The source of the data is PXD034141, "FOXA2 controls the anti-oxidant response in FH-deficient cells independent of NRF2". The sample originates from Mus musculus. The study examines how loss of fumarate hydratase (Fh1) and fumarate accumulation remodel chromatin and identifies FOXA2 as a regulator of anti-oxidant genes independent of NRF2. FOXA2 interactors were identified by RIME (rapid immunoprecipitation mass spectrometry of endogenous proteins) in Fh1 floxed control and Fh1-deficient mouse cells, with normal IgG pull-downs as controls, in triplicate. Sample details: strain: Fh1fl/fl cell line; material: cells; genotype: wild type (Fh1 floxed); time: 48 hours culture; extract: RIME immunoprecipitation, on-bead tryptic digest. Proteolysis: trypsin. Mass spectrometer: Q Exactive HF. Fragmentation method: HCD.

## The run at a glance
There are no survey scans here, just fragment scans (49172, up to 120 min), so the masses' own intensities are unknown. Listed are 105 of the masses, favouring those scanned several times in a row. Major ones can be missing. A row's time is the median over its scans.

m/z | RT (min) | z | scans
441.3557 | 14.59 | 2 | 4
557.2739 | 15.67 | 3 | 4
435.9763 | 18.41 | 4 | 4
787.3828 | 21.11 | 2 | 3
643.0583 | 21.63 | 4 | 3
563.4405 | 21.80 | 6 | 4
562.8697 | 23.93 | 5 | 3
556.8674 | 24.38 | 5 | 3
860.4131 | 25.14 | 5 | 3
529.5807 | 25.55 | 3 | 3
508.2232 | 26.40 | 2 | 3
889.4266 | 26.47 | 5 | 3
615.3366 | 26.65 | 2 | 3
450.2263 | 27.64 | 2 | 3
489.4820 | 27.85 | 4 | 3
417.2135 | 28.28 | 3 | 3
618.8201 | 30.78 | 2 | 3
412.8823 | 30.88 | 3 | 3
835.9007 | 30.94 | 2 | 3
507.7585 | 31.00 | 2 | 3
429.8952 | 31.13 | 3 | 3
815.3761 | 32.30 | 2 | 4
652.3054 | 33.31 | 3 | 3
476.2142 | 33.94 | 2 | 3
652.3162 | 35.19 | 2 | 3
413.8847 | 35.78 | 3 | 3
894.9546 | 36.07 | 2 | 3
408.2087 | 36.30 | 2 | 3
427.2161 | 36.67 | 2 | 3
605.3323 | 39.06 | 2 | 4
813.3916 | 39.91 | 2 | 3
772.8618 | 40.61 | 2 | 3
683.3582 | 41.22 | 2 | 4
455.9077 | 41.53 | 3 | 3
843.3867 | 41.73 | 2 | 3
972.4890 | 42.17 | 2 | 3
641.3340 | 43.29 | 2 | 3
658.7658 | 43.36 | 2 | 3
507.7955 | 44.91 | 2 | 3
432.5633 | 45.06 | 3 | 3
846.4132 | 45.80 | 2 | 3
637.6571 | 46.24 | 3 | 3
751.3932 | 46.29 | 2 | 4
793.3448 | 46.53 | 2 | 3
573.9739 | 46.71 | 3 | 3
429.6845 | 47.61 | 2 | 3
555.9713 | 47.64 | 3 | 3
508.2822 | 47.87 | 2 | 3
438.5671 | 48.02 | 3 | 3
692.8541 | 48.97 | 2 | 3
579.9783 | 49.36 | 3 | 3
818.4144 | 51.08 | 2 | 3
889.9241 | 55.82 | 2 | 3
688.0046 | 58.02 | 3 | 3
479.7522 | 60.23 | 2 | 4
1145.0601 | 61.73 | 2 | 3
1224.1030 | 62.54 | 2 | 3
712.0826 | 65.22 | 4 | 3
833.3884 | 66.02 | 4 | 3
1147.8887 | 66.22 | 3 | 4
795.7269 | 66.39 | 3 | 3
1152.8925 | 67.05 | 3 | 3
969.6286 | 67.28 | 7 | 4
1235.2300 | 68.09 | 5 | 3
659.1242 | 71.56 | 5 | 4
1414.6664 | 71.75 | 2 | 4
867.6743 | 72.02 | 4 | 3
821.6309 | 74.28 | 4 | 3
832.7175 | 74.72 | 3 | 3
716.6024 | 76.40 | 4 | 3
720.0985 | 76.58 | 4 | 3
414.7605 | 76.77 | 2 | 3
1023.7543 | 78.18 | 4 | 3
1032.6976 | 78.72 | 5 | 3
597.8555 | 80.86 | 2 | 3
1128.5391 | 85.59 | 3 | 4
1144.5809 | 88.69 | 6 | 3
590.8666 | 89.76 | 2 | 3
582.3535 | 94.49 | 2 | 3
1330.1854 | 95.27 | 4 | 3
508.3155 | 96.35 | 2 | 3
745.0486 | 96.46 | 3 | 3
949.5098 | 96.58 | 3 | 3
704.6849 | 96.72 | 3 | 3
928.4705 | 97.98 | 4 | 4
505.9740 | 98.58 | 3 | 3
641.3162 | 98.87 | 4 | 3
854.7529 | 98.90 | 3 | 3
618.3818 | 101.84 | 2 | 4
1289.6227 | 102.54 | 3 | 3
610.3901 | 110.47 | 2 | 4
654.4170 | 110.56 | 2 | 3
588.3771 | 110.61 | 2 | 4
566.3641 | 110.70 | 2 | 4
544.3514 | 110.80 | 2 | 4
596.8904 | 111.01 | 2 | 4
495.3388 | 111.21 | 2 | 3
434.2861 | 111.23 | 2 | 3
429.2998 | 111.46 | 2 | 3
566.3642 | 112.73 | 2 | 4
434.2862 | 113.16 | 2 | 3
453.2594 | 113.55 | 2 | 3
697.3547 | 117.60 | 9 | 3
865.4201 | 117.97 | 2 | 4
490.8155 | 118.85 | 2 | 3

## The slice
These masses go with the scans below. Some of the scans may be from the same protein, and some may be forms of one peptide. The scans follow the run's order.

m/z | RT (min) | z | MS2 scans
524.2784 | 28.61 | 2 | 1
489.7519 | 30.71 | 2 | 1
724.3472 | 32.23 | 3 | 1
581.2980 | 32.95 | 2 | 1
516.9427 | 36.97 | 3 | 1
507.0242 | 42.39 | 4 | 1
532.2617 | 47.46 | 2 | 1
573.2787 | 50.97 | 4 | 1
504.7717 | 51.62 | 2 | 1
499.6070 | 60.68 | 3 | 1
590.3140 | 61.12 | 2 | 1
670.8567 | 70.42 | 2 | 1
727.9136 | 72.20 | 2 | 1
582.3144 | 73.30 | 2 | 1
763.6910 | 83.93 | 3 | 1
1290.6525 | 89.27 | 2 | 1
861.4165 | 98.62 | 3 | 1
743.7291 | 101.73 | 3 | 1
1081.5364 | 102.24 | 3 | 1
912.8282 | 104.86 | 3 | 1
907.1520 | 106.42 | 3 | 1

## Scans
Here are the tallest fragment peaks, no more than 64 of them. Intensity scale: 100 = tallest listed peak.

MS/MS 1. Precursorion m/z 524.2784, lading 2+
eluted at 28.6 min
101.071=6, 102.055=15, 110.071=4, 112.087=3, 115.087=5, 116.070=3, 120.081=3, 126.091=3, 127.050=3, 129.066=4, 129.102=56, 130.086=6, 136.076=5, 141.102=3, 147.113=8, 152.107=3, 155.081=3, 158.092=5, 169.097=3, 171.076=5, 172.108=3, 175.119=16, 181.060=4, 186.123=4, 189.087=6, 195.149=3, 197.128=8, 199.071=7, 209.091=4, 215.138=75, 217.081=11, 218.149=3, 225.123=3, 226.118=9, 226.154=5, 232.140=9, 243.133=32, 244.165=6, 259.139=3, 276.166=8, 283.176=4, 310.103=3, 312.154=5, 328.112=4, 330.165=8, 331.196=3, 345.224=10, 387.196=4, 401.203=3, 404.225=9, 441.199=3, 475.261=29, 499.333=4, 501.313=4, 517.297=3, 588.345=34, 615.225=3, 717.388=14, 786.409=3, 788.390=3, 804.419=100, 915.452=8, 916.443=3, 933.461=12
Peptide matches: unidentified

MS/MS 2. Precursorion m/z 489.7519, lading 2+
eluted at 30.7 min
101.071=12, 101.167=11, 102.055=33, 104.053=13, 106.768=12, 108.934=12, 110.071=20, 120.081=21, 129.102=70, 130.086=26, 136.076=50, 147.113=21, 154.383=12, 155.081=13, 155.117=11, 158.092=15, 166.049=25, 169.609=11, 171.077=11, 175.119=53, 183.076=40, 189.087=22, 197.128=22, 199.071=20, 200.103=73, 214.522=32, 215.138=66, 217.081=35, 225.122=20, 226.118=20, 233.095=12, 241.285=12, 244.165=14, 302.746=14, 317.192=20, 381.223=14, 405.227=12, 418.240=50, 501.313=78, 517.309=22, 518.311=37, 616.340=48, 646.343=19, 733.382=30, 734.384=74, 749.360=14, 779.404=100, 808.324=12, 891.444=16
Peptide matches:
- AQYDAIAAR (near certain, 99%)
From: Keratin, type II cytoskeletal 80 (Krt80, Q0VBK2) (or a close relative), a common contaminant
Assigned peaks:
101.071=12 "imm(Q)", 101.167=11 "?", 102.055=33 "?", 104.053=13 "?", 106.768=12 "?", 108.934=12 "?", 110.071=20 "?", 120.081=21 "?", 129.102=70 "?", 130.086=26 "?", 136.076=50 "imm(Y)", 147.113=21 "?", 154.383=12 "?", 155.081=13 "?", 155.117=11 "?", 158.092=15 "y1-NH3", 166.049=25 "?", 169.609=11 "?", 171.077=11 "?", 175.119=53 "y1", 183.076=40 "b2-NH3", 189.087=22 "?", 197.128=22 "?", 199.071=20 "?", 200.103=73 "b2", 214.522=32 "?", 215.138=66 "?", 217.081=35 "?", 225.122=20 "?", 226.118=20 "?", 233.095=12 "?", 241.285=12 "?", 244.165=14 "?", 302.746=14 "?", 317.192=20 "y3", 381.223=14 "?", 405.227=12 "?", 418.240=50 "?", 501.313=78 "y5", 517.309=22 "?", 518.311=37 "?", 616.340=48 "y6", 646.343=19 "?", 733.382=30 "?", 734.384=74 "?", 749.360=14 "?", 779.404=100 "y7", 808.324=12 "?", 891.444=16 "?"

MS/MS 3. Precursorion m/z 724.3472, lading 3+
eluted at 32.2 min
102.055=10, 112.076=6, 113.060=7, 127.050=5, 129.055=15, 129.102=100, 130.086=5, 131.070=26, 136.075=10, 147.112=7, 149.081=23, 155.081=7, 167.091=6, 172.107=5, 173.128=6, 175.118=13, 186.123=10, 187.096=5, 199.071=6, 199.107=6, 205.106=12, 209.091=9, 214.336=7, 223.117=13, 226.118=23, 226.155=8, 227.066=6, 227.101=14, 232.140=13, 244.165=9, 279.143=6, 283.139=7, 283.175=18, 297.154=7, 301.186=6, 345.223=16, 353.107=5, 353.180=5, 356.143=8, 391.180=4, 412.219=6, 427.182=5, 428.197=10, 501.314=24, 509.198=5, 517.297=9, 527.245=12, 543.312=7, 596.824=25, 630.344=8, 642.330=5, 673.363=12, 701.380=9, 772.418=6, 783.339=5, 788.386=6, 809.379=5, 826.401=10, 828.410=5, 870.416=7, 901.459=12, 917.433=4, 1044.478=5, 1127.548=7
Peptide matches:
- SSPKEEVASEPEEAASPTTPK (very likely, 90%)
From: Nucleolar protein 56 (Nop56, Q9D6Z1)
Assigned peaks:
102.055=10 "imm(E)", 112.076=6 "?", 113.060=7 "?", 127.050=5 "?", 129.055=15 "?", 129.102=100 "y1-H2O", 130.086=5 "y1-NH3", 131.070=26 "?", 136.075=10 "?", 147.112=7 "y1", 149.081=23 "?", 155.081=7 "?", 167.091=6 "?", 172.107=5 "?", 173.128=6 "?", 175.118=13 "?", 186.123=10 "?", 187.096=5 "?", 199.071=6 "?", 199.107=6 "?", 205.106=12 "?", 209.091=9 "?", 214.336=7 "?", 223.117=13 "?", 226.118=23 "?", 226.155=8 "y2-H2O", 227.066=6 "?", 227.101=14 "?", 232.140=13 "?", 244.165=9 "y2", 279.143=6 "?", 283.139=7 "?", 283.175=18 "?", 297.154=7 "?", 301.186=6 "?", 345.223=16 "?", 353.107=5 "?", 353.180=5 "?", 356.143=8 "?", 391.180=4 "?", 412.219=6 "?", 427.182=5 "?", 428.197=10 "?", 501.314=24 "?", 509.198=5 "?", 517.297=9 "?", 527.245=12 "?", 543.312=7 "y5", 596.824=25 "?", 630.344=8 "y6", 642.330=5 "?", 673.363=12 "?", 701.380=9 "y7", 772.418=6 "y8", 783.339=5 "?", 788.386=6 "?", 809.379=5 "?", 826.401=10 "?", 828.410=5 "b8", 870.416=7 "?", 901.459=12 "y9", 917.433=4 "?", 1044.478=5 "b10", 1127.548=7 "y11"

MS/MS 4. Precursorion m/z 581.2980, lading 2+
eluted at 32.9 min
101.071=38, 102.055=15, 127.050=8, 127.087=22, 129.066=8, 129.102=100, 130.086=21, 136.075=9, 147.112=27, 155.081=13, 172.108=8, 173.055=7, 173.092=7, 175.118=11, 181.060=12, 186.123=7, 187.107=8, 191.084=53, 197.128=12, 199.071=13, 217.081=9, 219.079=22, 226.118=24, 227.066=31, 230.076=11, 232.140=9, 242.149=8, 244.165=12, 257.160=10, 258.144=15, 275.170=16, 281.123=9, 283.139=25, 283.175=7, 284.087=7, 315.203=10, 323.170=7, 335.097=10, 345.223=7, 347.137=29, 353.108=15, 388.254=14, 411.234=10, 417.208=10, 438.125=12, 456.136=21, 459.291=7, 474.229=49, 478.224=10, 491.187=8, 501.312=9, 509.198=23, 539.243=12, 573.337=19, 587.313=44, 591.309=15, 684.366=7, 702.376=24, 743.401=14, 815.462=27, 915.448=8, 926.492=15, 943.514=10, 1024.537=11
Peptide matches:
- M[+15.9949]AQLENALQK (near certain, 99%)
From: Keratin, type II cytoskeletal 80 (Krt80, Q0VBK2) (or a close relative), a common contaminant
Assigned peaks:
101.071=38 "imm(Q)", 102.055=15 "imm(E)", 127.050=8 "?", 127.087=22 "?", 129.066=8 "?", 129.102=100 "y1-H2O", 130.086=21 "y1-NH3", 136.075=9 "?", 147.112=27 "y1", 155.081=13 "b2-CH4SO", 172.108=8 "?", 173.055=7 "?", 173.092=7 "?", 175.118=11 "?", 181.060=12 "?", 186.123=7 "?", 187.107=8 "?", 191.084=53 "a2", 197.128=12 "?", 199.071=13 "?", 217.081=9 "?", 219.079=22 "b2", 226.118=24 "?", 227.066=31 "?", 230.076=11 "?", 232.140=9 "?", 242.149=8 "?", 244.165=12 "?", 257.160=10 "y2-H2O", 258.144=15 "y2-NH3", 275.170=16 "y2", 281.123=9 "?", 283.139=25 "b3-CH4SO", 283.175=7 "?", 284.087=7 "?", 315.203=10 "?", 323.170=7 "?", 335.097=10 "?", 345.223=7 "?", 347.137=29 "b3", 353.108=15 "?", 388.254=14 "y3", 411.234=10 "?", 417.208=10 "?", 438.125=12 "?", 456.136=21 "?", 459.291=7 "y4", 474.229=49 "?", 478.224=10 "?", 491.187=8 "?", 501.312=9 "?", 509.198=23 "?", 539.243=12 "?", 573.337=19 "y5", 587.313=44 "?", 591.309=15 "?", 684.366=7 "y6-H2O", 702.376=24 "y6", 743.401=14 "?", 815.462=27 "y7", 915.448=8 "?", 926.492=15 "y8-NH3", 943.514=10 "y8", 1024.537=11 "?"

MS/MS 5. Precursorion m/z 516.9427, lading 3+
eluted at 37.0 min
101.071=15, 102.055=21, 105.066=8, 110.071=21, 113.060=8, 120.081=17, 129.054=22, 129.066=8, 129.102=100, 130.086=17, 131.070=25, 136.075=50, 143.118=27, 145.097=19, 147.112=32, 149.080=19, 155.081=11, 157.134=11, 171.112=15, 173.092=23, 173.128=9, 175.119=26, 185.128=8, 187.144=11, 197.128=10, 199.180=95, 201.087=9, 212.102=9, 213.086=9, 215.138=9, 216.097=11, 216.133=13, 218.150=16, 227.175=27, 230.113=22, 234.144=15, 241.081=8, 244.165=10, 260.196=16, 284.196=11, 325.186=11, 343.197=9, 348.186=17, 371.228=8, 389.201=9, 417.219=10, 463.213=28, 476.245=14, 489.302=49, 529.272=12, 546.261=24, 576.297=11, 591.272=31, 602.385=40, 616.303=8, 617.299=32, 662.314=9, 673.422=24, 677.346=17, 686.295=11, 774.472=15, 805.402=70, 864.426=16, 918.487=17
Peptide matches:
- SKEEETATAITQLK (near certain, 99%)
From: Centrosomal protein of 128 kDa (Cep128, Q8BI22)
Assigned peaks:
101.071=15 "imm(Q)", 102.055=21 "imm(E)", 105.066=8 "?", 110.071=21 "?", 113.060=8 "?", 120.081=17 "?", 129.054=22 "?", 129.066=8 "?", 129.102=100 "y1-H2O", 130.086=17 "y1-NH3", 131.070=25 "?", 136.075=50 "?", 143.118=27 "?", 145.097=19 "?", 147.112=32 "y1", 149.080=19 "?", 155.081=11 "?", 157.134=11 "?", 171.112=15 "?", 173.092=23 "b3++", 173.128=9 "?", 175.119=26 "?", 185.128=8 "?", 187.144=11 "?", 197.128=10 "?", 199.180=95 "?", 201.087=9 "?", 212.102=9 "?", 213.086=9 "?", 215.138=9 "?", 216.097=11 "?", 216.133=13 "b2", 218.150=16 "?", 227.175=27 "?", 230.113=22 "?", 234.144=15 "?", 241.081=8 "?", 244.165=10 "?", 260.196=16 "y2", 284.196=11 "?", 325.186=11 "?", 343.197=9 "?", 348.186=17 "?", 371.228=8 "y3-NH3", 389.201=9 "?", 417.219=10 "?", 463.213=28 "?", 476.245=14 "?", 489.302=49 "y4", 529.272=12 "?", 546.261=24 "?", 576.297=11 "?", 591.272=31 "?", 602.385=40 "y5", 616.303=8 "?", 617.299=32 "?", 662.314=9 "?", 673.422=24 "y6", 677.346=17 "?", 686.295=11 "b6-H2O", 774.472=15 "y7", 805.402=70 "?", 864.426=16 "?", 918.487=17 "?"
Looks chimeric with: ILGATIDNSK/2 at m/z 516.29, with b2 = 227.175 | y2 = 234.144 | b3 = 284.196 | y3 = 348.186 | y4 = 463.213 | y5 = 576.297 | y6 = 677.346 | y8 = 805.402 | y9 = 918.487

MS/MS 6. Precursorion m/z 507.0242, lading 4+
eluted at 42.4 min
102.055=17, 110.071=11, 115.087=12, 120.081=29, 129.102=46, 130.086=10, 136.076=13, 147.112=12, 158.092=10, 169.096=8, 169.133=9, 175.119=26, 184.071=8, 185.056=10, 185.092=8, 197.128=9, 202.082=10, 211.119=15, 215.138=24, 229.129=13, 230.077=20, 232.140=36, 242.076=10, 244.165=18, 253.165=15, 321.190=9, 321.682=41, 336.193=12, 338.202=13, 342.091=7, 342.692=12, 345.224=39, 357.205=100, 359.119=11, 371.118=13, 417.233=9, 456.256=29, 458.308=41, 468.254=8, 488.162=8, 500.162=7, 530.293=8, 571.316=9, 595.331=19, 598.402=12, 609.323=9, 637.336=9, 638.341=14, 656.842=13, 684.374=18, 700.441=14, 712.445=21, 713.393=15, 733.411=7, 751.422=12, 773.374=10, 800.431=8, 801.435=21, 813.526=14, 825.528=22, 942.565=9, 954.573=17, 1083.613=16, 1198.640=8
Peptide matches:
- RHRFSEEELKPQPIMK (toss-up, 45%)
From: D site-binding protein (Dbp, Q60925), if the peptide is right
Assigned peaks:
102.055=17 "imm(E)", 110.071=11 "imm(H)", 115.087=12 "?", 120.081=29 "imm(F)", 129.102=46 "y1-H2O", 130.086=10 "y1-NH3", 136.076=13 "?", 147.112=12 "y1", 158.092=10 "?", 169.096=8 "?", 169.133=9 "?", 175.119=26 "?", 184.071=8 "?", 185.056=10 "?", 185.092=8 "?", 197.128=9 "?", 202.082=10 "?", 211.119=15 "?", 215.138=24 "?", 229.129=13 "?", 230.077=20 "?", 232.140=36 "?", 242.076=10 "?", 244.165=18 "?", 253.165=15 "?", 321.190=9 "?", 321.682=41 "?", 336.193=12 "?", 338.202=13 "?", 342.091=7 "?", 342.692=12 "b5++", 345.224=39 "?", 357.205=100 "y6++", 359.119=11 "?", 371.118=13 "?", 417.233=9 "?", 456.256=29 "?", 458.308=41 "?", 468.254=8 "?", 488.162=8 "?", 500.162=7 "?", 530.293=8 "?", 571.316=9 "?", 595.331=19 "?", 598.402=12 "?", 609.323=9 "?", 637.336=9 "?", 638.341=14 "?", 656.842=13 "b10++", 684.374=18 "b5", 700.441=14 "?", 712.445=21 "?", 713.393=15 "y6", 733.411=7 "?", 751.422=12 "?", 773.374=10 "?", 800.431=8 "?", 801.435=21 "?", 813.526=14 "?", 825.528=22 "?", 942.565=9 "?", 954.573=17 "y8", 1083.613=16 "y9", 1198.640=8 "?"

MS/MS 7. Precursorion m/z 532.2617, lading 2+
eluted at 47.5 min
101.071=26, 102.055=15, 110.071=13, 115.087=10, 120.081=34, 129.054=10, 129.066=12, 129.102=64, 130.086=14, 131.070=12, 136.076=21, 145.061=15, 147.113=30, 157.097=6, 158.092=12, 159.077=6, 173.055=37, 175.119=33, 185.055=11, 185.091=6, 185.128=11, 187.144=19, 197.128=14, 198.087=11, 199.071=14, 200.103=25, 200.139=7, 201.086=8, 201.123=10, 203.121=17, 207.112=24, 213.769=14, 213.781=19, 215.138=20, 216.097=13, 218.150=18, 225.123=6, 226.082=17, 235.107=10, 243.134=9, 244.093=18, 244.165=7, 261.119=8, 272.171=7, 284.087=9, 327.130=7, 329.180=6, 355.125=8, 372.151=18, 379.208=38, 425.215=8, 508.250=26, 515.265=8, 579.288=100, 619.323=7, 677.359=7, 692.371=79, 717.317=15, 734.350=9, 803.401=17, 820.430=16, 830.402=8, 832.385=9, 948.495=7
Peptide matches:
- N[+0.9840]GAQIAEGFR (near certain, 98%)
From: RNA-binding protein 34 (Rbm34, Q8C5L7)
Assigned peaks:
101.071=26 "imm(Q)", 102.055=15 "imm(E)", 110.071=13 "?", 115.087=10 "?", 120.081=34 "imm(F)", 129.054=10 "?", 129.066=12 "internal GA", 129.102=64 "?", 130.086=14 "?", 131.070=12 "?", 136.076=21 "?", 145.061=15 "a2", 147.113=30 "?", 157.097=6 "?", 158.092=12 "y1-NH3", 159.077=6 "?", 173.055=37 "b2", 175.119=33 "y1", 185.055=11 "?", 185.091=6 "?", 185.128=11 "internal IA", 187.144=19 "?", 197.128=14 "?", 198.087=11 "?", 199.071=14 "?", 200.103=25 "internal AQ", 200.139=7 "?", 201.086=8 "internal AE", 201.123=10 "?", 203.121=17 "?", 207.112=24 "?", 213.769=14 "?", 213.781=19 "?", 215.138=20 "?", 216.097=13 "a3", 218.150=18 "?", 225.123=6 "?", 226.082=17 "b3-H2O", 235.107=10 "?", 243.134=9 "?", 244.093=18 "b3", 244.165=7 "?", 261.119=8 "?", 272.171=7 "?", 284.087=9 "?", 327.130=7 "?", 329.180=6 "?", 355.125=8 "b4-NH3", 372.151=18 "b4", 379.208=38 "y3", 425.215=8 "?", 508.250=26 "y4", 515.265=8 "?", 579.288=100 "y5", 619.323=7 "?", 677.359=7 "?", 692.371=79 "y6", 717.317=15 "?", 734.350=9 "?", 803.401=17 "y7-NH3", 820.430=16 "y7", 830.402=8 "?", 832.385=9 "?", 948.495=7 "y9"

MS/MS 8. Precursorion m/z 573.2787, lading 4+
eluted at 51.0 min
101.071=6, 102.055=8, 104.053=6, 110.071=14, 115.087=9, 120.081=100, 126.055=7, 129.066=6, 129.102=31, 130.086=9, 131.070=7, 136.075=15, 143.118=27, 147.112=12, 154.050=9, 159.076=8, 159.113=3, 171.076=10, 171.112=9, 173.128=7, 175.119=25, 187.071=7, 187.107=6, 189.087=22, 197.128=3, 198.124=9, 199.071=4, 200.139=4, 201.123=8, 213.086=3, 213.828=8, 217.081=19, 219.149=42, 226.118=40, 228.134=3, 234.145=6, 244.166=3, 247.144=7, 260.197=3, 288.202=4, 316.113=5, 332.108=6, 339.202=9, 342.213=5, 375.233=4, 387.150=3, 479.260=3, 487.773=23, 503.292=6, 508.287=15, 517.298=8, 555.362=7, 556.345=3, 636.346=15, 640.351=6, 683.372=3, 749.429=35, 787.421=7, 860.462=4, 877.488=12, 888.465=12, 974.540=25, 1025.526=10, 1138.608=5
Peptide matches:
- FVSETDDMVQLHTFHQSLR (near certain, 99%)
From: Centrosomal protein of 128 kDa (Cep128, Q8BI22)
Assigned peaks:
101.071=6 "imm(Q)", 102.055=8 "imm(E)", 104.053=6 "imm(M)", 110.071=14 "imm(H)", 115.087=9 "?", 120.081=100 "imm(F)", 126.055=7 "?", 129.066=6 "?", 129.102=31 "?", 130.086=9 "?", 131.070=7 "?", 136.075=15 "?", 143.118=27 "?", 147.112=12 "?", 154.050=9 "?", 159.076=8 "?", 159.113=3 "?", 171.076=10 "?", 171.112=9 "?", 173.128=7 "?", 175.119=25 "y1", 187.071=7 "?", 187.107=6 "?", 189.087=22 "?", 197.128=3 "?", 198.124=9 "?", 199.071=4 "?", 200.139=4 "?", 201.123=8 "?", 213.086=3 "?", 213.828=8 "?", 217.081=19 "?", 219.149=42 "a2", 226.118=40 "?", 228.134=3 "?", 234.145=6 "?", 244.166=3 "?", 247.144=7 "b2", 260.197=3 "?", 288.202=4 "y2", 316.113=5 "?", 332.108=6 "internal TDD", 339.202=9 "?", 342.213=5 "?", 375.233=4 "y3", 387.150=3 "?", 479.260=3 "?", 487.773=23 "?", 503.292=6 "y4", 508.287=15 "?", 517.298=8 "?", 555.362=7 "?", 556.345=3 "?", 636.346=15 "?", 640.351=6 "y5", 683.372=3 "y11++", 749.429=35 "?", 787.421=7 "y6", 860.462=4 "?", 877.488=12 "?", 888.465=12 "y7", 974.540=25 "?", 1025.526=10 "y8", 1138.608=5 "y9"
Looks chimeric with: AVPQLQGYLR/2 at m/z 572.83, with b2 = 171.112 | y4 = 508.287 | y5 = 636.346 | y6 = 749.429 | y7 = 877.488 | y8 = 974.540

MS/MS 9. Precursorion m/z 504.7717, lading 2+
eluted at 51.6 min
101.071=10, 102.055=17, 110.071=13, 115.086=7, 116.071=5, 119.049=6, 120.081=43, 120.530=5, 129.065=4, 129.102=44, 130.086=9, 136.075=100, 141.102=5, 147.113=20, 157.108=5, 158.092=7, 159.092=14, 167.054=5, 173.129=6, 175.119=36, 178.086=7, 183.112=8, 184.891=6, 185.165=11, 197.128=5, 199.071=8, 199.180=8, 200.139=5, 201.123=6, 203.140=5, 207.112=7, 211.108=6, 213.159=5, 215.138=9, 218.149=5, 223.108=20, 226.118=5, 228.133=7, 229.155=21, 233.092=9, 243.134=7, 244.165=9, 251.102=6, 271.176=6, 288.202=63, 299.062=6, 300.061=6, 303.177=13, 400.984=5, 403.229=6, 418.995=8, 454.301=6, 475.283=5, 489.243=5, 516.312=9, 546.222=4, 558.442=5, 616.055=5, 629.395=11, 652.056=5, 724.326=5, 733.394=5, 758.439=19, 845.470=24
Peptide matches:
- YSEILDLR (near certain, 99%)
From: DNA-directed RNA polymerase I subunit RPA1 (Polr1a, O35134)
Assigned peaks:
101.071=10 "?", 102.055=17 "imm(E)", 110.071=13 "?", 115.086=7 "?", 116.071=5 "?", 119.049=6 "?", 120.081=43 "?", 120.530=5 "?", 129.065=4 "?", 129.102=44 "?", 130.086=9 "?", 136.075=100 "imm(Y)", 141.102=5 "?", 147.113=20 "?", 157.108=5 "y1-H2O", 158.092=7 "y1-NH3", 159.092=14 "?", 167.054=5 "?", 173.129=6 "?", 175.119=36 "y1", 178.086=7 "?", 183.112=8 "?", 184.891=6 "?", 185.165=11 "?", 197.128=5 "?", 199.071=8 "?", 199.180=8 "?", 200.139=5 "?", 201.123=6 "?", 203.140=5 "?", 207.112=7 "?", 211.108=6 "?", 213.159=5 "?", 215.138=9 "internal EI-CO", 218.149=5 "?", 223.108=20 "a2", 226.118=5 "?", 228.133=7 "?", 229.155=21 "?", 233.092=9 "b2-H2O", 243.134=7 "internal EI", 244.165=9 "?", 251.102=6 "b2", 271.176=6 "y2-NH3", 288.202=63 "y2", 299.062=6 "?", 300.061=6 "?", 303.177=13 "?", 400.984=5 "?", 403.229=6 "y3", 418.995=8 "?", 454.301=6 "?", 475.283=5 "?", 489.243=5 "?", 516.312=9 "y4", 546.222=4 "?", 558.442=5 "?", 616.055=5 "?", 629.395=11 "y5", 652.056=5 "?", 724.326=5 "?", 733.394=5 "?", 758.439=19 "y6", 845.470=24 "y7"

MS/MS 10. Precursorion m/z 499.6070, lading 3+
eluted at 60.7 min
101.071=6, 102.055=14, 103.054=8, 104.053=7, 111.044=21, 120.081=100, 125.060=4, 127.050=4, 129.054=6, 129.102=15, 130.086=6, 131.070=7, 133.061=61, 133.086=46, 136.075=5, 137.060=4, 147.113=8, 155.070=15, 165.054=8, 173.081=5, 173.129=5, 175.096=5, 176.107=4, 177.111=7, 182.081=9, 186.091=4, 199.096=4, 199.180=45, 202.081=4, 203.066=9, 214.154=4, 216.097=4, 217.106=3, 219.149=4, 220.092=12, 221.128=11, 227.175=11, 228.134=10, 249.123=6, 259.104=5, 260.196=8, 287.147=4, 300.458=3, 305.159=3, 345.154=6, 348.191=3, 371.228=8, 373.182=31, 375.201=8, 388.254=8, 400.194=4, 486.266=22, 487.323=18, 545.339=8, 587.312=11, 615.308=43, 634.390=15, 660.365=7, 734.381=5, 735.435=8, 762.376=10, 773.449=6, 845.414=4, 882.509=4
Peptide matches:
- RTDLEFTFVQLK (near certain, 99%)
From: Keratin, type II cytoskeletal 80 (Krt80, Q0VBK2) (or a close relative), a common contaminant
Assigned peaks:
101.071=6 "imm(Q)", 102.055=14 "imm(E)", 103.054=8 "?", 104.053=7 "?", 111.044=21 "?", 120.081=100 "imm(F)", 125.060=4 "?", 127.050=4 "?", 129.054=6 "?", 129.102=15 "y1-H2O", 130.086=6 "y1-NH3", 131.070=7 "?", 133.061=61 "?", 133.086=46 "?", 136.075=5 "?", 137.060=4 "?", 147.113=8 "y1", 155.070=15 "?", 165.054=8 "?", 173.081=5 "?", 173.129=5 "?", 175.096=5 "?", 176.107=4 "?", 177.111=7 "?", 182.081=9 "?", 186.091=4 "?", 199.096=4 "?", 199.180=45 "?", 202.081=4 "?", 203.066=9 "?", 214.154=4 "?", 216.097=4 "?", 217.106=3 "?", 219.149=4 "?", 220.092=12 "?", 221.128=11 "?", 227.175=11 "?", 228.134=10 "?", 249.123=6 "?", 259.104=5 "?", 260.196=8 "y2", 287.147=4 "?", 300.458=3 "?", 305.159=3 "?", 345.154=6 "?", 348.191=3 "internal TFV", 371.228=8 "y3-NH3", 373.182=31 "b3", 375.201=8 "internal FVQ", 388.254=8 "y3", 400.194=4 "?", 486.266=22 "b4", 487.323=18 "y4", 545.339=8 "?", 587.312=11 "a5", 615.308=43 "b5", 634.390=15 "y5", 660.365=7 "?", 734.381=5 "a6", 735.435=8 "y6", 762.376=10 "b6", 773.449=6 "?", 845.414=4 "b7-H2O", 882.509=4 "y7"

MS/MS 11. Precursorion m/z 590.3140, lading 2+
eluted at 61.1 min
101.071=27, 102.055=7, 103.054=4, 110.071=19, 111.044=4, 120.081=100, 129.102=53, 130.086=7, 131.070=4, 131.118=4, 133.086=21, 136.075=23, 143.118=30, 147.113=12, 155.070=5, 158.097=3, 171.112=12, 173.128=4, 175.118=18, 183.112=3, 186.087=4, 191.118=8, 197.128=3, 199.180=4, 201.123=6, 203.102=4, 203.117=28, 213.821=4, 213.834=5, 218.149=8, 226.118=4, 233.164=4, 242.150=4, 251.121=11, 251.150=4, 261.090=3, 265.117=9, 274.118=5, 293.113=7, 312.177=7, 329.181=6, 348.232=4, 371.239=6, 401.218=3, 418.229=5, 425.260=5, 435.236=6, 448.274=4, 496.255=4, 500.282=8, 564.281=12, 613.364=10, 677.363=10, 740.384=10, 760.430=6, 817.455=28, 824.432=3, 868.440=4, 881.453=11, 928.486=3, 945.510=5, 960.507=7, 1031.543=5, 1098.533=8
Peptide matches:
- GLQGFLELM[+15.9949]R (near certain, 99%)
From: Keratin, type II cytoskeletal 80 (Krt80, Q0VBK2) (or a close relative), a common contaminant
Assigned peaks:
101.071=27 "imm(Q)", 102.055=7 "imm(E)", 103.054=4 "?", 110.071=19 "?", 111.044=4 "?", 120.081=100 "imm(F)", 129.102=53 "?", 130.086=7 "?", 131.070=4 "?", 131.118=4 "?", 133.086=21 "?", 136.075=23 "?", 143.118=30 "a2", 147.113=12 "?", 155.070=5 "?", 158.097=3 "?", 171.112=12 "b2", 173.128=4 "?", 175.118=18 "y1", 183.112=3 "?", 186.087=4 "?", 191.118=8 "?", 197.128=3 "?", 199.180=4 "?", 201.123=6 "?", 203.102=4 "?", 203.117=28 "?", 213.821=4 "?", 213.834=5 "?", 218.149=8 "?", 226.118=4 "?", 233.164=4 "?", 242.150=4 "?", 251.121=11 "?", 251.150=4 "?", 261.090=3 "?", 265.117=9 "?", 274.118=5 "?", 293.113=7 "?", 312.177=7 "?", 329.181=6 "?", 348.232=4 "?", 371.239=6 "y3-CH4SO", 401.218=3 "?", 418.229=5 "?", 425.260=5 "?", 435.236=6 "y3", 448.274=4 "?", 496.255=4 "y8-H2O++", 500.282=8 "y4-CH4SO", 564.281=12 "y4", 613.364=10 "y5-CH4SO", 677.363=10 "y5", 740.384=10 "?", 760.430=6 "y6-CH4SO", 817.455=28 "y7-CH4SO", 824.432=3 "y6", 868.440=4 "?", 881.453=11 "y7", 928.486=3 "?", 945.510=5 "y8-CH4SO", 960.507=7 "?", 1031.543=5 "?", 1098.533=8 "?"

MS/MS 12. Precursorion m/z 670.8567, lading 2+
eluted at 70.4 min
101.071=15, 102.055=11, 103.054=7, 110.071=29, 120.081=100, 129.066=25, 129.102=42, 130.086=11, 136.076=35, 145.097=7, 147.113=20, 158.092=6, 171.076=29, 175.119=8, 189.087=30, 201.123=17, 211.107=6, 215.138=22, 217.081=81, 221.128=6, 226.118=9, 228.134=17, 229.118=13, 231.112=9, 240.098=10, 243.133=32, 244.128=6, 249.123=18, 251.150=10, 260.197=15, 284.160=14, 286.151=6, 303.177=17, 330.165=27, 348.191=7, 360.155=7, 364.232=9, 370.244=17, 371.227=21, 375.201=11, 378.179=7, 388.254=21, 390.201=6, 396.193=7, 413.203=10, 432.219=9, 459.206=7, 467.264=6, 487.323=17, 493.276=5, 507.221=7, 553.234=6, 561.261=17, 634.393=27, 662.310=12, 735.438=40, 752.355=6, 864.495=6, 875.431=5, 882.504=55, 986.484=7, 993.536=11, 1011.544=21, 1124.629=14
Relative to scan 10, this peptide measures about 156.10 Da lighter. The peaks in common include that scan's y1, y2, y3, y4, y5, y6 and y7. Shifted by that mass: that scan's b3 to 217.081 (b2 here), b4 to 330.165 (b3 here), b5 to 459.206 (b4 here).
Peptide matches:
- TDLEFTFVQLK (near certain, 99%)
From: Keratin, type II cytoskeletal 80 (Krt80, Q0VBK2) (or a close relative), a common contaminant
Assigned peaks:
101.071=15 "imm(Q)", 102.055=11 "imm(E)", 103.054=7 "?", 110.071=29 "?", 120.081=100 "imm(F)", 129.066=25 "?", 129.102=42 "y1-H2O", 130.086=11 "y1-NH3", 136.076=35 "?", 145.097=7 "?", 147.113=20 "y1", 158.092=6 "?", 171.076=29 "?", 175.119=8 "?", 189.087=30 "a2", 201.123=17 "internal DL-CO", 211.107=6 "?", 215.138=22 "internal LE-CO", 217.081=81 "b2", 221.128=6 "internal FT-CO", 226.118=9 "?", 228.134=17 "internal VQ", 229.118=13 "internal DL", 231.112=9 "internal FT-H2O", 240.098=10 "?", 243.133=32 "internal LE", 244.128=6 "?", 249.123=18 "internal FT", 251.150=10 "?", 260.197=15 "y2", 284.160=14 "?", 286.151=6 "?", 303.177=17 "?", 330.165=27 "b3", 348.191=7 "internal TFV", 360.155=7 "?", 364.232=9 "?", 370.244=17 "y3-H2O", 371.227=21 "y3-NH3", 375.201=11 "internal FVQ", 378.179=7 "internal FTF-H2O", 388.254=21 "y3", 390.201=6 "internal LEF", 396.193=7 "internal FTF", 413.203=10 "?", 432.219=9 "?", 459.206=7 "b4", 467.264=6 "?", 487.323=17 "y4", 493.276=5 "?", 507.221=7 "?", 553.234=6 "?", 561.261=17 "?", 634.393=27 "y5", 662.310=12 "?", 735.438=40 "y6", 752.355=6 "?", 864.495=6 "y7-H2O", 875.431=5 "?", 882.504=55 "y7", 986.484=7 "?", 993.536=11 "y8-H2O", 1011.544=21 "y8", 1124.629=14 "y9"

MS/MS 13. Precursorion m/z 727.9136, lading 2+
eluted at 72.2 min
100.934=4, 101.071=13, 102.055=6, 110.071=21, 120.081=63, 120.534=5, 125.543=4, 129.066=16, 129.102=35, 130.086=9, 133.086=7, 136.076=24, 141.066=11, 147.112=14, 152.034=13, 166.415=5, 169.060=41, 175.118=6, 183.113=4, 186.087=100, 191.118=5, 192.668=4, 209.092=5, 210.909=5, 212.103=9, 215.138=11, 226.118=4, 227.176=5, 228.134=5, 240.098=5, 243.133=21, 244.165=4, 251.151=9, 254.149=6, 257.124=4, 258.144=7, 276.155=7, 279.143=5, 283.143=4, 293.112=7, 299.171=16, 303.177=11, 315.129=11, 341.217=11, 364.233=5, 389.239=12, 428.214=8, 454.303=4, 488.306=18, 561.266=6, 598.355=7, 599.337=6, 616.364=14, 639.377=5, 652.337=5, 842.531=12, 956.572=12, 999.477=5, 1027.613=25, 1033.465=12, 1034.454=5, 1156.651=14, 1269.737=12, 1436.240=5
Peptide matches:
- GQLEANLLQVLEK (near certain, 99%)
From: Keratin, type II cytoskeletal 80 (Krt80, Q0VBK2) (or a close relative), a common contaminant
Assigned peaks:
100.934=4 "?", 101.071=13 "imm(Q)", 102.055=6 "imm(E)", 110.071=21 "?", 120.081=63 "?", 120.534=5 "?", 125.543=4 "?", 129.066=16 "?", 129.102=35 "y1-H2O", 130.086=9 "y1-NH3", 133.086=7 "?", 136.076=24 "?", 141.066=11 "?", 147.112=14 "y1", 152.034=13 "?", 166.415=5 "?", 169.060=41 "b2-NH3", 175.118=6 "?", 183.113=4 "?", 186.087=100 "b2", 191.118=5 "?", 192.668=4 "?", 209.092=5 "?", 210.909=5 "?", 212.103=9 "?", 215.138=11 "internal LE-CO", 226.118=4 "?", 227.176=5 "internal LL", 228.134=5 "internal NL", 240.098=5 "?", 243.133=21 "internal LE", 244.165=4 "?", 251.151=9 "?", 254.149=6 "?", 257.124=4 "?", 258.144=7 "y2-H2O", 276.155=7 "y2", 279.143=5 "?", 283.143=4 "?", 293.112=7 "?", 299.171=16 "b3", 303.177=11 "?", 315.129=11 "internal EAN", 341.217=11 "internal NLL", 364.233=5 "?", 389.239=12 "y3", 428.214=8 "b4", 454.303=4 "internal LLQV", 488.306=18 "y4", 561.266=6 "?", 598.355=7 "y5-H2O", 599.337=6 "y5-NH3", 616.364=14 "y5", 639.377=5 "?", 652.337=5 "?", 842.531=12 "y7", 956.572=12 "y8", 999.477=5 "?", 1027.613=25 "y9", 1033.465=12 "?", 1034.454=5 "?", 1156.651=14 "y10", 1269.737=12 "y11", 1436.240=5 "?"

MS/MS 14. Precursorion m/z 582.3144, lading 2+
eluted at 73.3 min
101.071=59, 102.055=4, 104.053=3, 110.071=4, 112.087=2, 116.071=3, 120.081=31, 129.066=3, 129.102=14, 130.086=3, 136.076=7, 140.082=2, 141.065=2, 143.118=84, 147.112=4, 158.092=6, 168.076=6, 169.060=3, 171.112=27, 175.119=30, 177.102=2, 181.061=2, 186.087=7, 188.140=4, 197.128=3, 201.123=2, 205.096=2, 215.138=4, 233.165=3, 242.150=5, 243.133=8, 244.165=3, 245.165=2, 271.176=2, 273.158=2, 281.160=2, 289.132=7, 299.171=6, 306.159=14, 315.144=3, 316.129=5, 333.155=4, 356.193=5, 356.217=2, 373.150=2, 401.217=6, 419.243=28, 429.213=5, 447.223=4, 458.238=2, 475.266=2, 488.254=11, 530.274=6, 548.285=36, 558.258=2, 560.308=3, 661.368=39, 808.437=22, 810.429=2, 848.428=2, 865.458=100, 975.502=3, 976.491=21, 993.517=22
Relative to scan 11, this peptide measures about 16.00 Da lighter. Recurring here: scan 11's b2 and y1. Moved by the same mass: that scan's y3 to 419.243, y4 to 548.285, y5 to 661.368, y6 to 808.437, y7 to 865.458.
Peptide matches:
- GLQGFLELMR (near certain, 99%)
From: Keratin, type II cytoskeletal 80 (Krt80, Q0VBK2) (or a close relative), a common contaminant
Assigned peaks:
101.071=59 "imm(Q)", 102.055=4 "imm(E)", 104.053=3 "imm(M)", 110.071=4 "?", 112.087=2 "imm(R-NH3)", 116.071=3 "?", 120.081=31 "imm(F)", 129.066=3 "?", 129.102=14 "?", 130.086=3 "?", 136.076=7 "?", 140.082=2 "?", 141.065=2 "?", 143.118=84 "a2", 147.112=4 "?", 158.092=6 "y1-NH3", 168.076=6 "?", 169.060=3 "?", 171.112=27 "b2", 175.119=30 "y1", 177.102=2 "internal GF-CO", 181.061=2 "?", 186.087=7 "internal QG", 188.140=4 "?", 197.128=3 "?", 201.123=2 "?", 205.096=2 "internal GF", 215.138=4 "internal LE-CO", 233.165=3 "?", 242.150=5 "internal LQ", 243.133=8 "internal LE", 244.165=3 "?", 245.165=2 "?", 271.176=2 "a3", 273.158=2 "?", 281.160=2 "b3-H2O", 289.132=7 "y2-NH3", 299.171=6 "b3", 306.159=14 "y2", 315.144=3 "?", 316.129=5 "?", 333.155=4 "internal QGF", 356.193=5 "b4", 356.217=2 "internal LEL", 373.150=2 "?", 401.217=6 "?", 419.243=28 "y3", 429.213=5 "?", 447.223=4 "internal GFLE", 458.238=2 "?", 475.266=2 "?", 488.254=11 "y8-H2O++", 530.274=6 "y4-H2O", 548.285=36 "y4", 558.258=2 "?", 560.308=3 "?", 661.368=39 "y5", 808.437=22 "y6", 810.429=2 "?", 848.428=2 "y7-NH3", 865.458=100 "y7", 975.502=3 "y8-H2O", 976.491=21 "y8-NH3", 993.517=22 "y8"

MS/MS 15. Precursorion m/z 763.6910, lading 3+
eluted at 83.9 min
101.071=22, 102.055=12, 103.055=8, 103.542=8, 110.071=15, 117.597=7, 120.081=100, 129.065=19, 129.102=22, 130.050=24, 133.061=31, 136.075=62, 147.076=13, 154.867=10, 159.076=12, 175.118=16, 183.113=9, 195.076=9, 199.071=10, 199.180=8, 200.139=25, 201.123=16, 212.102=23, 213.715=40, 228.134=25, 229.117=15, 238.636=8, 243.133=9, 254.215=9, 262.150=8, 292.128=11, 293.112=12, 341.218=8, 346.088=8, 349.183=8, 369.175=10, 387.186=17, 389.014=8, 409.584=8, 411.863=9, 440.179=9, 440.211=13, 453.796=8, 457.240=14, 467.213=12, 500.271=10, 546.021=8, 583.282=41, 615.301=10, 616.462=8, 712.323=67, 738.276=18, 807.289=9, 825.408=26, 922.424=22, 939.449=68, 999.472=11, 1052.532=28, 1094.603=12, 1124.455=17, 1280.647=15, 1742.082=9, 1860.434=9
Peptide matches:
- SSM[+15.9949]GMDISAIDLINIESFSSR (toss-up, 55%)
- SSMGM[+15.9949]DISAIDLINIESFSSR (toss-up, 45%)
These differ only in where the modification sits.
From: Nucleolar protein 56 (Nop56, Q9D6Z1)
Assigned peaks under the best match:
101.071=22 "?", 102.055=12 "imm(E)", 103.055=8 "?", 103.542=8 "?", 110.071=15 "?", 117.597=7 "?", 120.081=100 "imm(F)", 129.065=19 "?", 129.102=22 "?", 130.050=24 "?", 133.061=31 "?", 136.075=62 "?", 147.076=13 "a2", 154.867=10 "?", 159.076=12 "?", 175.118=16 "y1", 183.113=9 "?", 195.076=9 "?", 199.071=10 "?", 199.180=8 "?", 200.139=25 "?", 201.123=16 "?", 212.102=23 "?", 213.715=40 "?", 228.134=25 "?", 229.117=15 "?", 238.636=8 "?", 243.133=9 "?", 254.215=9 "?", 262.150=8 "y2", 292.128=11 "?", 293.112=12 "?", 341.218=8 "internal LIN", 346.088=8 "?", 349.183=8 "y3", 369.175=10 "?", 387.186=17 "internal DISA", 389.014=8 "?", 409.584=8 "?", 411.863=9 "?", 440.179=9 "?", 440.211=13 "?", 453.796=8 "?", 457.240=14 "?", 467.213=12 "?", 500.271=10 "?", 546.021=8 "?", 583.282=41 "y5", 615.301=10 "?", 616.462=8 "?", 712.323=67 "y6", 738.276=18 "b7", 807.289=9 "?", 825.408=26 "y7", 922.424=22 "y8-NH3", 939.449=68 "y8", 999.472=11 "?", 1052.532=28 "y9", 1094.603=12 "?", 1124.455=17 "b11", 1280.647=15 "y11", 1742.082=9 "?", 1860.434=9 "?"

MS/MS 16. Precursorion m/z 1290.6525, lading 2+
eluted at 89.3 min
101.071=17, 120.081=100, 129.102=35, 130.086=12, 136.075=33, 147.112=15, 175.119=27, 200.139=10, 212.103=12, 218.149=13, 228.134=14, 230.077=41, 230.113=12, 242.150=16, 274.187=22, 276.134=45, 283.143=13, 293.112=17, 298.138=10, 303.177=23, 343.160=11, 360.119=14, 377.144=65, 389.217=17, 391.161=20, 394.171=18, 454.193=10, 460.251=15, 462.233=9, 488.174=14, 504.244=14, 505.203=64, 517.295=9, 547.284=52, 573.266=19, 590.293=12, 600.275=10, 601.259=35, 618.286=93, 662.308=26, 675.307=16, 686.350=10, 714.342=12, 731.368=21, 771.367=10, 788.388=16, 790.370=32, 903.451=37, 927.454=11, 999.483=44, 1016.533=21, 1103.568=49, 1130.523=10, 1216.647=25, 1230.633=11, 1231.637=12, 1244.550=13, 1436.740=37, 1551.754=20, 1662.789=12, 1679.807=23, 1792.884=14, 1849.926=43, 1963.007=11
Peptide matches:
- NDFQLIGIQDGYLSLLQDSGEVR (near certain, 99%)
From: Eukaryotic translation initiation factor 5A-1 (Eif5a, P63242)
Assigned peaks:
101.071=17 "imm(Q)", 120.081=100 "imm(F)", 129.102=35 "?", 130.086=12 "?", 136.075=33 "imm(Y)", 147.112=15 "?", 175.119=27 "y1", 200.139=10 "?", 212.103=12 "?", 218.149=13 "?", 228.134=14 "?", 230.077=41 "b2", 230.113=12 "?", 242.150=16 "internal QL", 274.187=22 "y2", 276.134=45 "internal FQ", 283.143=13 "?", 293.112=17 "?", 298.138=10 "?", 303.177=23 "?", 343.160=11 "?", 360.119=14 "b3-NH3", 377.144=65 "b3", 389.217=17 "internal FQL", 391.161=20 "internal DFQ", 394.171=18 "?", 454.193=10 "?", 460.251=15 "y4", 462.233=9 "?", 488.174=14 "b4-NH3", 504.244=14 "internal DFQL", 505.203=64 "b4", 517.295=9 "?", 547.284=52 "y5", 573.266=19 "?", 590.293=12 "a5", 600.275=10 "b5-H2O", 601.259=35 "b5-NH3", 618.286=93 "b5", 662.308=26 "y6", 675.307=16 "?", 686.350=10 "?", 714.342=12 "b6-NH3", 731.368=21 "b6", 771.367=10 "b7-NH3", 788.388=16 "b7", 790.370=32 "y7", 903.451=37 "y8", 927.454=11 "?", 999.483=44 "?", 1016.533=21 "y9", 1103.568=49 "y10", 1130.523=10 "?", 1216.647=25 "y11", 1230.633=11 "?", 1231.637=12 "?", 1244.550=13 "?", 1436.740=37 "y13", 1551.754=20 "y14", 1662.789=12 "y15-NH3", 1679.807=23 "y15", 1792.884=14 "y16", 1849.926=43 "y17", 1963.007=11 "y18"

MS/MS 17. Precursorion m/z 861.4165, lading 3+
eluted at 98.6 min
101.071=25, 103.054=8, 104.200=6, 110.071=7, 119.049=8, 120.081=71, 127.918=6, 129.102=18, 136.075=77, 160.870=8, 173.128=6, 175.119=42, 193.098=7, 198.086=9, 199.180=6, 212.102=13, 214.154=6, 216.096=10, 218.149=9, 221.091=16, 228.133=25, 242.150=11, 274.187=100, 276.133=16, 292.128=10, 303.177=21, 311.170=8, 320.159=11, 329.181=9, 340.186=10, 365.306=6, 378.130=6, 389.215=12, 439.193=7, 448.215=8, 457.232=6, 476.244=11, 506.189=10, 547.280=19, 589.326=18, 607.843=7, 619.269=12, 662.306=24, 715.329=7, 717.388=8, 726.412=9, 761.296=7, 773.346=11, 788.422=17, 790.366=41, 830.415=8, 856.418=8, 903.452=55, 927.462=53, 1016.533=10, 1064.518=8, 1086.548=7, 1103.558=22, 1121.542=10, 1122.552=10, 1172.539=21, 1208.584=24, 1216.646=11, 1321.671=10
Peptide matches:
- N[+0.9840]DFQLIGIQ[+0.9840]DGYLSLLQDSGEVR (toss-up, 50%)
- N[+0.9840]DFQLIGIQDGYLSLLQDSGEVR isolated at M+1 (toss-up, 40%)
From: Eukaryotic translation initiation factor 5A-1 (Eif5a, P63242)
Assigned peaks under the best match:
101.071=25 "imm(Q)", 103.054=8 "?", 104.200=6 "?", 110.071=7 "?", 119.049=8 "?", 120.081=71 "imm(F)", 127.918=6 "?", 129.102=18 "?", 136.075=77 "imm(Y)", 160.870=8 "?", 173.128=6 "?", 175.119=42 "y1", 193.098=7 "internal GY-CO", 198.086=9 "?", 199.180=6 "?", 212.102=13 "?", 214.154=6 "internal QL-CO", 216.096=10 "?", 218.149=9 "?", 221.091=16 "internal GY", 228.133=25 "?", 242.150=11 "internal QL", 274.187=100 "y2", 276.133=16 "internal FQ", 292.128=10 "?", 303.177=21 "?", 311.170=8 "?", 320.159=11 "?", 329.181=9 "?", 340.186=10 "?", 365.306=6 "?", 378.130=6 "b3", 389.215=12 "internal FQL", 439.193=7 "?", 448.215=8 "?", 457.232=6 "?", 476.244=11 "?", 506.189=10 "b4", 547.280=19 "y5", 589.326=18 "?", 607.843=7 "?", 619.269=12 "b5", 662.306=24 "y6", 715.329=7 "b6-NH3", 717.388=8 "?", 726.412=9 "?", 761.296=7 "?", 773.346=11 "y7-NH3", 788.422=17 "?", 790.366=41 "y7", 830.415=8 "?", 856.418=8 "?", 903.452=55 "y8", 927.462=53 "?", 1016.533=10 "y9", 1064.518=8 "?", 1086.548=7 "y10-NH3", 1103.558=22 "y10", 1121.542=10 "?", 1122.552=10 "?", 1172.539=21 "?", 1208.584=24 "?", 1216.646=11 "y11", 1321.671=10 "?"

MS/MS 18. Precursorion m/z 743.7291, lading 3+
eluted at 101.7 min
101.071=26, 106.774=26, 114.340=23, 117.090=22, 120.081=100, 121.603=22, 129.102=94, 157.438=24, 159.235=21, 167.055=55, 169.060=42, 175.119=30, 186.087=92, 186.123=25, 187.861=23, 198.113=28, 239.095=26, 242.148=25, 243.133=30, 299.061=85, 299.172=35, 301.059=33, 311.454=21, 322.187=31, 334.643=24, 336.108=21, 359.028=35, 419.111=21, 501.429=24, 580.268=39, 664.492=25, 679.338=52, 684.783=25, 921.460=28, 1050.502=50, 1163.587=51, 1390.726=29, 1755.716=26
Relative to scan 13, the neutral mass is about 774.35 Da heavier. The peaks in common include scan 13's b2 and b3. Moved by the same mass: that scan's y1 to 921.460 (y6 here), y2 to 1050.502 (y7 here), y3 to 1163.587 (y8 here), y5 to 1390.726 (y10 here).
Peptide matches:
- GQLEANLLQVLEK[+114.0317]VEEFR (very likely, 90%)
From: Keratin, type II cytoskeletal 80 (Krt80, Q0VBK2) (or a close relative), a common contaminant
Assigned peaks:
101.071=26 "imm(Q)", 106.774=26 "?", 114.340=23 "?", 117.090=22 "?", 120.081=100 "imm(F)", 121.603=22 "?", 129.102=94 "?", 157.438=24 "?", 159.235=21 "?", 167.055=55 "?", 169.060=42 "b2-NH3", 175.119=30 "y1", 186.087=92 "b2", 186.123=25 "?", 187.861=23 "?", 198.113=28 "?", 239.095=26 "?", 242.148=25 "internal QL", 243.133=30 "internal LE", 299.061=85 "?", 299.172=35 "b3", 301.059=33 "?", 311.454=21 "?", 322.187=31 "y2", 334.643=24 "?", 336.108=21 "?", 359.028=35 "?", 419.111=21 "?", 501.429=24 "?", 580.268=39 "y4", 664.492=25 "?", 679.338=52 "y5", 684.783=25 "?", 921.460=28 "y6", 1050.502=50 "y7", 1163.587=51 "y8", 1390.726=29 "y10", 1755.716=26 "?"

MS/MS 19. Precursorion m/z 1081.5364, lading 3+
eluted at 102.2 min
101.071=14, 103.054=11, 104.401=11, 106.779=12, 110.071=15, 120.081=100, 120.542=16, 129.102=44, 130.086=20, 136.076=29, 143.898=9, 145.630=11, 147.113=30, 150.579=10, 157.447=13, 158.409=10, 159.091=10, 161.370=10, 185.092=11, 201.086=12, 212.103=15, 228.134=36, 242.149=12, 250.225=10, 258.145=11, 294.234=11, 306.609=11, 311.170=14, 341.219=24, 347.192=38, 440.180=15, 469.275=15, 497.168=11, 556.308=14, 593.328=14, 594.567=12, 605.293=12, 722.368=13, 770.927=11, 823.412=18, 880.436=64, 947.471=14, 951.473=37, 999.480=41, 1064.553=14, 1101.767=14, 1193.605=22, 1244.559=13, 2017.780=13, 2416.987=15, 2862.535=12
Peptide matches:
- LNLQSVTEQ[+0.9840]SSLEDFLATAELAGTEFVAEK isolated at M+1 (very likely, 90%)
From: Large subunit GTPase 1 homolog (Lsg1, Q3UM18)
Assigned peaks:
101.071=14 "imm(Q)", 103.054=11 "?", 104.401=11 "?", 106.779=12 "?", 110.071=15 "?", 120.081=100 "imm(F)", 120.542=16 "?", 129.102=44 "y1-H2O", 130.086=20 "y1-NH3", 136.076=29 "?", 143.898=9 "?", 145.630=11 "?", 147.113=30 "y1", 150.579=10 "?", 157.447=13 "?", 158.409=10 "?", 159.091=10 "?", 161.370=10 "?", 185.092=11 "?", 201.086=12 "internal AE", 212.103=15 "?", 228.134=36 "b2", 242.149=12 "internal LQ", 250.225=10 "?", 258.145=11 "y2-H2O", 294.234=11 "?", 306.609=11 "?", 311.170=14 "?", 341.219=24 "b3", 347.192=38 "y3", 440.180=15 "?", 469.275=15 "b4", 497.168=11 "?", 556.308=14 "b5", 593.328=14 "y5", 594.567=12 "?", 605.293=12 "?", 722.368=13 "y6", 770.927=11 "?", 823.412=18 "y7", 880.436=64 "y8", 947.471=14 "?", 951.473=37 "y9", 999.480=41 "?", 1064.553=14 "y10", 1101.767=14 "?", 1193.605=22 "y11", 1244.559=13 "?", 2017.780=13 "?", 2416.987=15 "?", 2862.535=12 "?"

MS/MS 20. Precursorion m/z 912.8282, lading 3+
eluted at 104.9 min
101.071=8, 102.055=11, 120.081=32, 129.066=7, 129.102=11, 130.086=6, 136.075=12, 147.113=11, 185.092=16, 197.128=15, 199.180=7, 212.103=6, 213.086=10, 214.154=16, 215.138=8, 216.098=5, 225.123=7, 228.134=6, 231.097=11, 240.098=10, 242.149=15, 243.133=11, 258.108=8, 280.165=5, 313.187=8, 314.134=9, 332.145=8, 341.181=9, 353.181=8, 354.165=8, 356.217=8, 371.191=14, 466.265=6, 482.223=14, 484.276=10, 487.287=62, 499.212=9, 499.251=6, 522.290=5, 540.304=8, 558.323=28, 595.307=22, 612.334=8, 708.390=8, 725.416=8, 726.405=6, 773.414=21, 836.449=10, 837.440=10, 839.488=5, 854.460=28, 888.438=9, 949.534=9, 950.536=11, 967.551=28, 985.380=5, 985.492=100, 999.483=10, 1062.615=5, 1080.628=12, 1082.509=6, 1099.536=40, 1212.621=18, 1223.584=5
Peptide matches:
- QIEQLLELLTTEILNPDSQAPSGVK (near certain, 99%)
From: Ribosomal RNA processing protein 1 homolog A (Rrp1, P56183)
Assigned peaks:
101.071=8 "a1", 102.055=11 "imm(E)", 120.081=32 "?", 129.066=7 "?", 129.102=11 "y1-H2O", 130.086=6 "y1-NH3", 136.075=12 "?", 147.113=11 "y1", 185.092=16 "internal PS", 197.128=15 "internal LT-H2O", 199.180=7 "?", 212.103=6 "internal NP", 213.086=10 "internal PD", 214.154=16 "a2", 215.138=8 "internal LT", 216.098=5 "internal SQ", 225.123=7 "b2-NH3", 228.134=6 "internal LN", 231.097=11 "internal TE", 240.098=10 "internal EQ-H2O", 242.149=15 "b2", 243.133=11 "internal IE", 258.108=8 "internal EQ", 280.165=5 "?", 313.187=8 "?", 314.134=9 "internal TTE-H2O", 332.145=8 "internal TTE", 341.181=9 "internal PSGV", 353.181=8 "b3-H2O", 354.165=8 "b3-NH3", 356.217=8 "internal LLE", 371.191=14 "b3", 466.265=6 "?", 482.223=14 "b4-NH3", 484.276=10 "internal IEQL", 487.287=62 "y5", 499.212=9 "internal PDSQA", 499.251=6 "b4", 522.290=5 "?", 540.304=8 "?", 558.323=28 "y6", 595.307=22 "b5-NH3", 612.334=8 "b5", 708.390=8 "b6-NH3", 725.416=8 "b6", 726.405=6 "?", 773.414=21 "y8", 836.449=10 "b7-H2O", 837.440=10 "b7-NH3", 839.488=5 "?", 854.460=28 "b7", 888.438=9 "y9", 949.534=9 "b8-H2O", 950.536=11 "?", 967.551=28 "b8", 985.380=5 "?", 985.492=100 "y10", 999.483=10 "?", 1062.615=5 "b9-H2O", 1080.628=12 "b9", 1082.509=6 "y11-NH3", 1099.536=40 "y11", 1212.621=18 "y12", 1223.584=5 "?"

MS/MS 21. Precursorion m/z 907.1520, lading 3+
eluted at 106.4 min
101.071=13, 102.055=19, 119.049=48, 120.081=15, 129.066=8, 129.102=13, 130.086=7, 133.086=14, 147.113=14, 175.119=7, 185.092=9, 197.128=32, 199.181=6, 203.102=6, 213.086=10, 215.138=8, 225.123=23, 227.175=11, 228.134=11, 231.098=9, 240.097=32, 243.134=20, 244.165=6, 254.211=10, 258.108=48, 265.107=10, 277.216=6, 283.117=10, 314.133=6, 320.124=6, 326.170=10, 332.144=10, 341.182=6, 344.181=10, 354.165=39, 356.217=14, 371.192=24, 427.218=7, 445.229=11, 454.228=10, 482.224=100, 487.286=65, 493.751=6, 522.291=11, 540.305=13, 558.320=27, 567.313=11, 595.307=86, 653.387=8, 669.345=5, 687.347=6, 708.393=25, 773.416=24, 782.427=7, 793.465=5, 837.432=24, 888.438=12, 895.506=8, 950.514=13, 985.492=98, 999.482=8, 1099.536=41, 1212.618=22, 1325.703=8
Relative to scan 20, this peptide measures about 17.03 Da lighter. Shared peaks include scan 20's y1, y5, y6, y8, y9, y10, y11 and y12. Moved by the same mass: scan 20's b2 to 225.123, b3 to 354.165, b4 to 482.224, b5 to 595.307, b6 to 708.393.
Peptide matches:
- [-17.0265]-QIEQLLELLTTEILNPDSQAPSGVK (near certain, 99%)
From: Ribosomal RNA processing protein 1 homolog A (Rrp1, P56183)
Assigned peaks:
101.071=13 "imm(Q)", 102.055=19 "imm(E)", 119.049=48 "?", 120.081=15 "?", 129.066=8 "?", 129.102=13 "y1-H2O", 130.086=7 "y1-NH3", 133.086=14 "?", 147.113=14 "y1", 175.119=7 "?", 185.092=9 "internal PS", 197.128=32 "a2", 199.181=6 "internal LL-CO", 203.102=6 "internal TT", 213.086=10 "internal PD", 215.138=8 "internal LT", 225.123=23 "b2", 227.175=11 "internal LL", 228.134=11 "internal LN", 231.098=9 "internal TE", 240.097=32 "internal EQ-H2O", 243.134=20 "internal IE", 244.165=6 "?", 254.211=10 "?", 258.108=48 "internal EQ", 265.107=10 "?", 277.216=6 "?", 283.117=10 "?", 314.133=6 "internal TTE-H2O", 320.124=6 "?", 326.170=10 "a3", 332.144=10 "internal TTE", 341.182=6 "internal PSGV", 344.181=10 "internal TEI", 354.165=39 "b3", 356.217=14 "internal LLE", 371.192=24 "internal IEQ", 427.218=7 "?", 445.229=11 "internal LTTE", 454.228=10 "a4", 482.224=100 "b4", 487.286=65 "y5", 493.751=6 "?", 522.291=11 "?", 540.305=13 "?", 558.320=27 "y6", 567.313=11 "a5", 595.307=86 "b5", 653.387=8 "?", 669.345=5 "?", 687.347=6 "?", 708.393=25 "b6", 773.416=24 "y8", 782.427=7 "?", 793.465=5 "?", 837.432=24 "b7", 888.438=12 "y9", 895.506=8 "?", 950.514=13 "b8", 985.492=98 "y10", 999.482=8 "?", 1099.536=41 "y11", 1212.618=22 "y12", 1325.703=8 "y13"

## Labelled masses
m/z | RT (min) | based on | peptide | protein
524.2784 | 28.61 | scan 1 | unlabelled | -
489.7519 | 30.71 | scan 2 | AQYDAIAAR | Krt80 (or a close relative), a contaminant
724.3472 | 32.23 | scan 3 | SSPKEEVASEPEEAASPTTPK | Nop56
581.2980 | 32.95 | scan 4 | M[+15.9949]AQLENALQK | Krt80 (or a close relative), a contaminant
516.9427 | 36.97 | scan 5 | SKEEETATAITQLK | Cep128
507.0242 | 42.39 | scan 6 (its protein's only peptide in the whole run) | RHRFSEEELKPQPIMK (only a guess) | Dbp, if the peptide is right (rests on one peptide)
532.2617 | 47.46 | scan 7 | N[+0.9840]GAQIAEGFR | Rbm34
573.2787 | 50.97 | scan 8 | FVSETDDMVQLHTFHQSLR | Cep128
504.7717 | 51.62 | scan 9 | YSEILDLR | Polr1a
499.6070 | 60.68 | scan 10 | RTDLEFTFVQLK | Krt80 (or a close relative), a contaminant
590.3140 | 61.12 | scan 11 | GLQGFLELM[+15.9949]R | Krt80 (or a close relative), a contaminant
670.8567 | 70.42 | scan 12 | TDLEFTFVQLK | Krt80 (or a close relative), a contaminant
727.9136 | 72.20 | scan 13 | GQLEANLLQVLEK | Krt80 (or a close relative), a contaminant
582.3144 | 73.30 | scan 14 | GLQGFLELMR | Krt80 (or a close relative), a contaminant
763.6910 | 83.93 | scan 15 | SSM[+15.9949]GMDISAIDLINIESFSSR (site uncertain) | Nop56
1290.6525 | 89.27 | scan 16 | NDFQLIGIQDGYLSLLQDSGEVR | Eif5a
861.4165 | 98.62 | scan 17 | N[+0.9840]DFQLIGIQ[+0.9840]DGYLSLLQDSGEVR (modification uncertain) | Eif5a
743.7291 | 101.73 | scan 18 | GQLEANLLQVLEK[+114.0317]VEEFR | Krt80 (or a close relative), a contaminant
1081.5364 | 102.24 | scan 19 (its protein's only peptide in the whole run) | LNLQSVTEQ[+0.9840]SSLEDFLATAELAGTEFVAEK isolated at M+1 | Lsg1 (rests on one peptide)
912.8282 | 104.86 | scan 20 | QIEQLLELLTTEILNPDSQAPSGVK | Rrp1
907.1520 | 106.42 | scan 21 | [-17.0265]-QIEQLLELLTTEILNPDSQAPSGVK | Rrp1

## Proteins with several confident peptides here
- Scans 2, 4, 10, 11, 12, 13, 14 and 18: 7 peptides of Keratin, type II cytoskeletal 80 (Krt80, Q0VBK2), a common contaminant. These scans cover residues 151-168, 178-189, 208-217, 257-265 and 345-354 of its 452 residues.
- Scans 3 and 15: 2 peptides of Nucleolar protein 56 (Nop56, Q9D6Z1). These scans cover residues 250-270 and 528-548 of its 580 residues.
- Scans 5 and 8: 2 peptides of Centrosomal protein of 128 kDa (Cep128, Q8BI22). These scans cover residues 150-168 and 673-686 of its 1102 residues.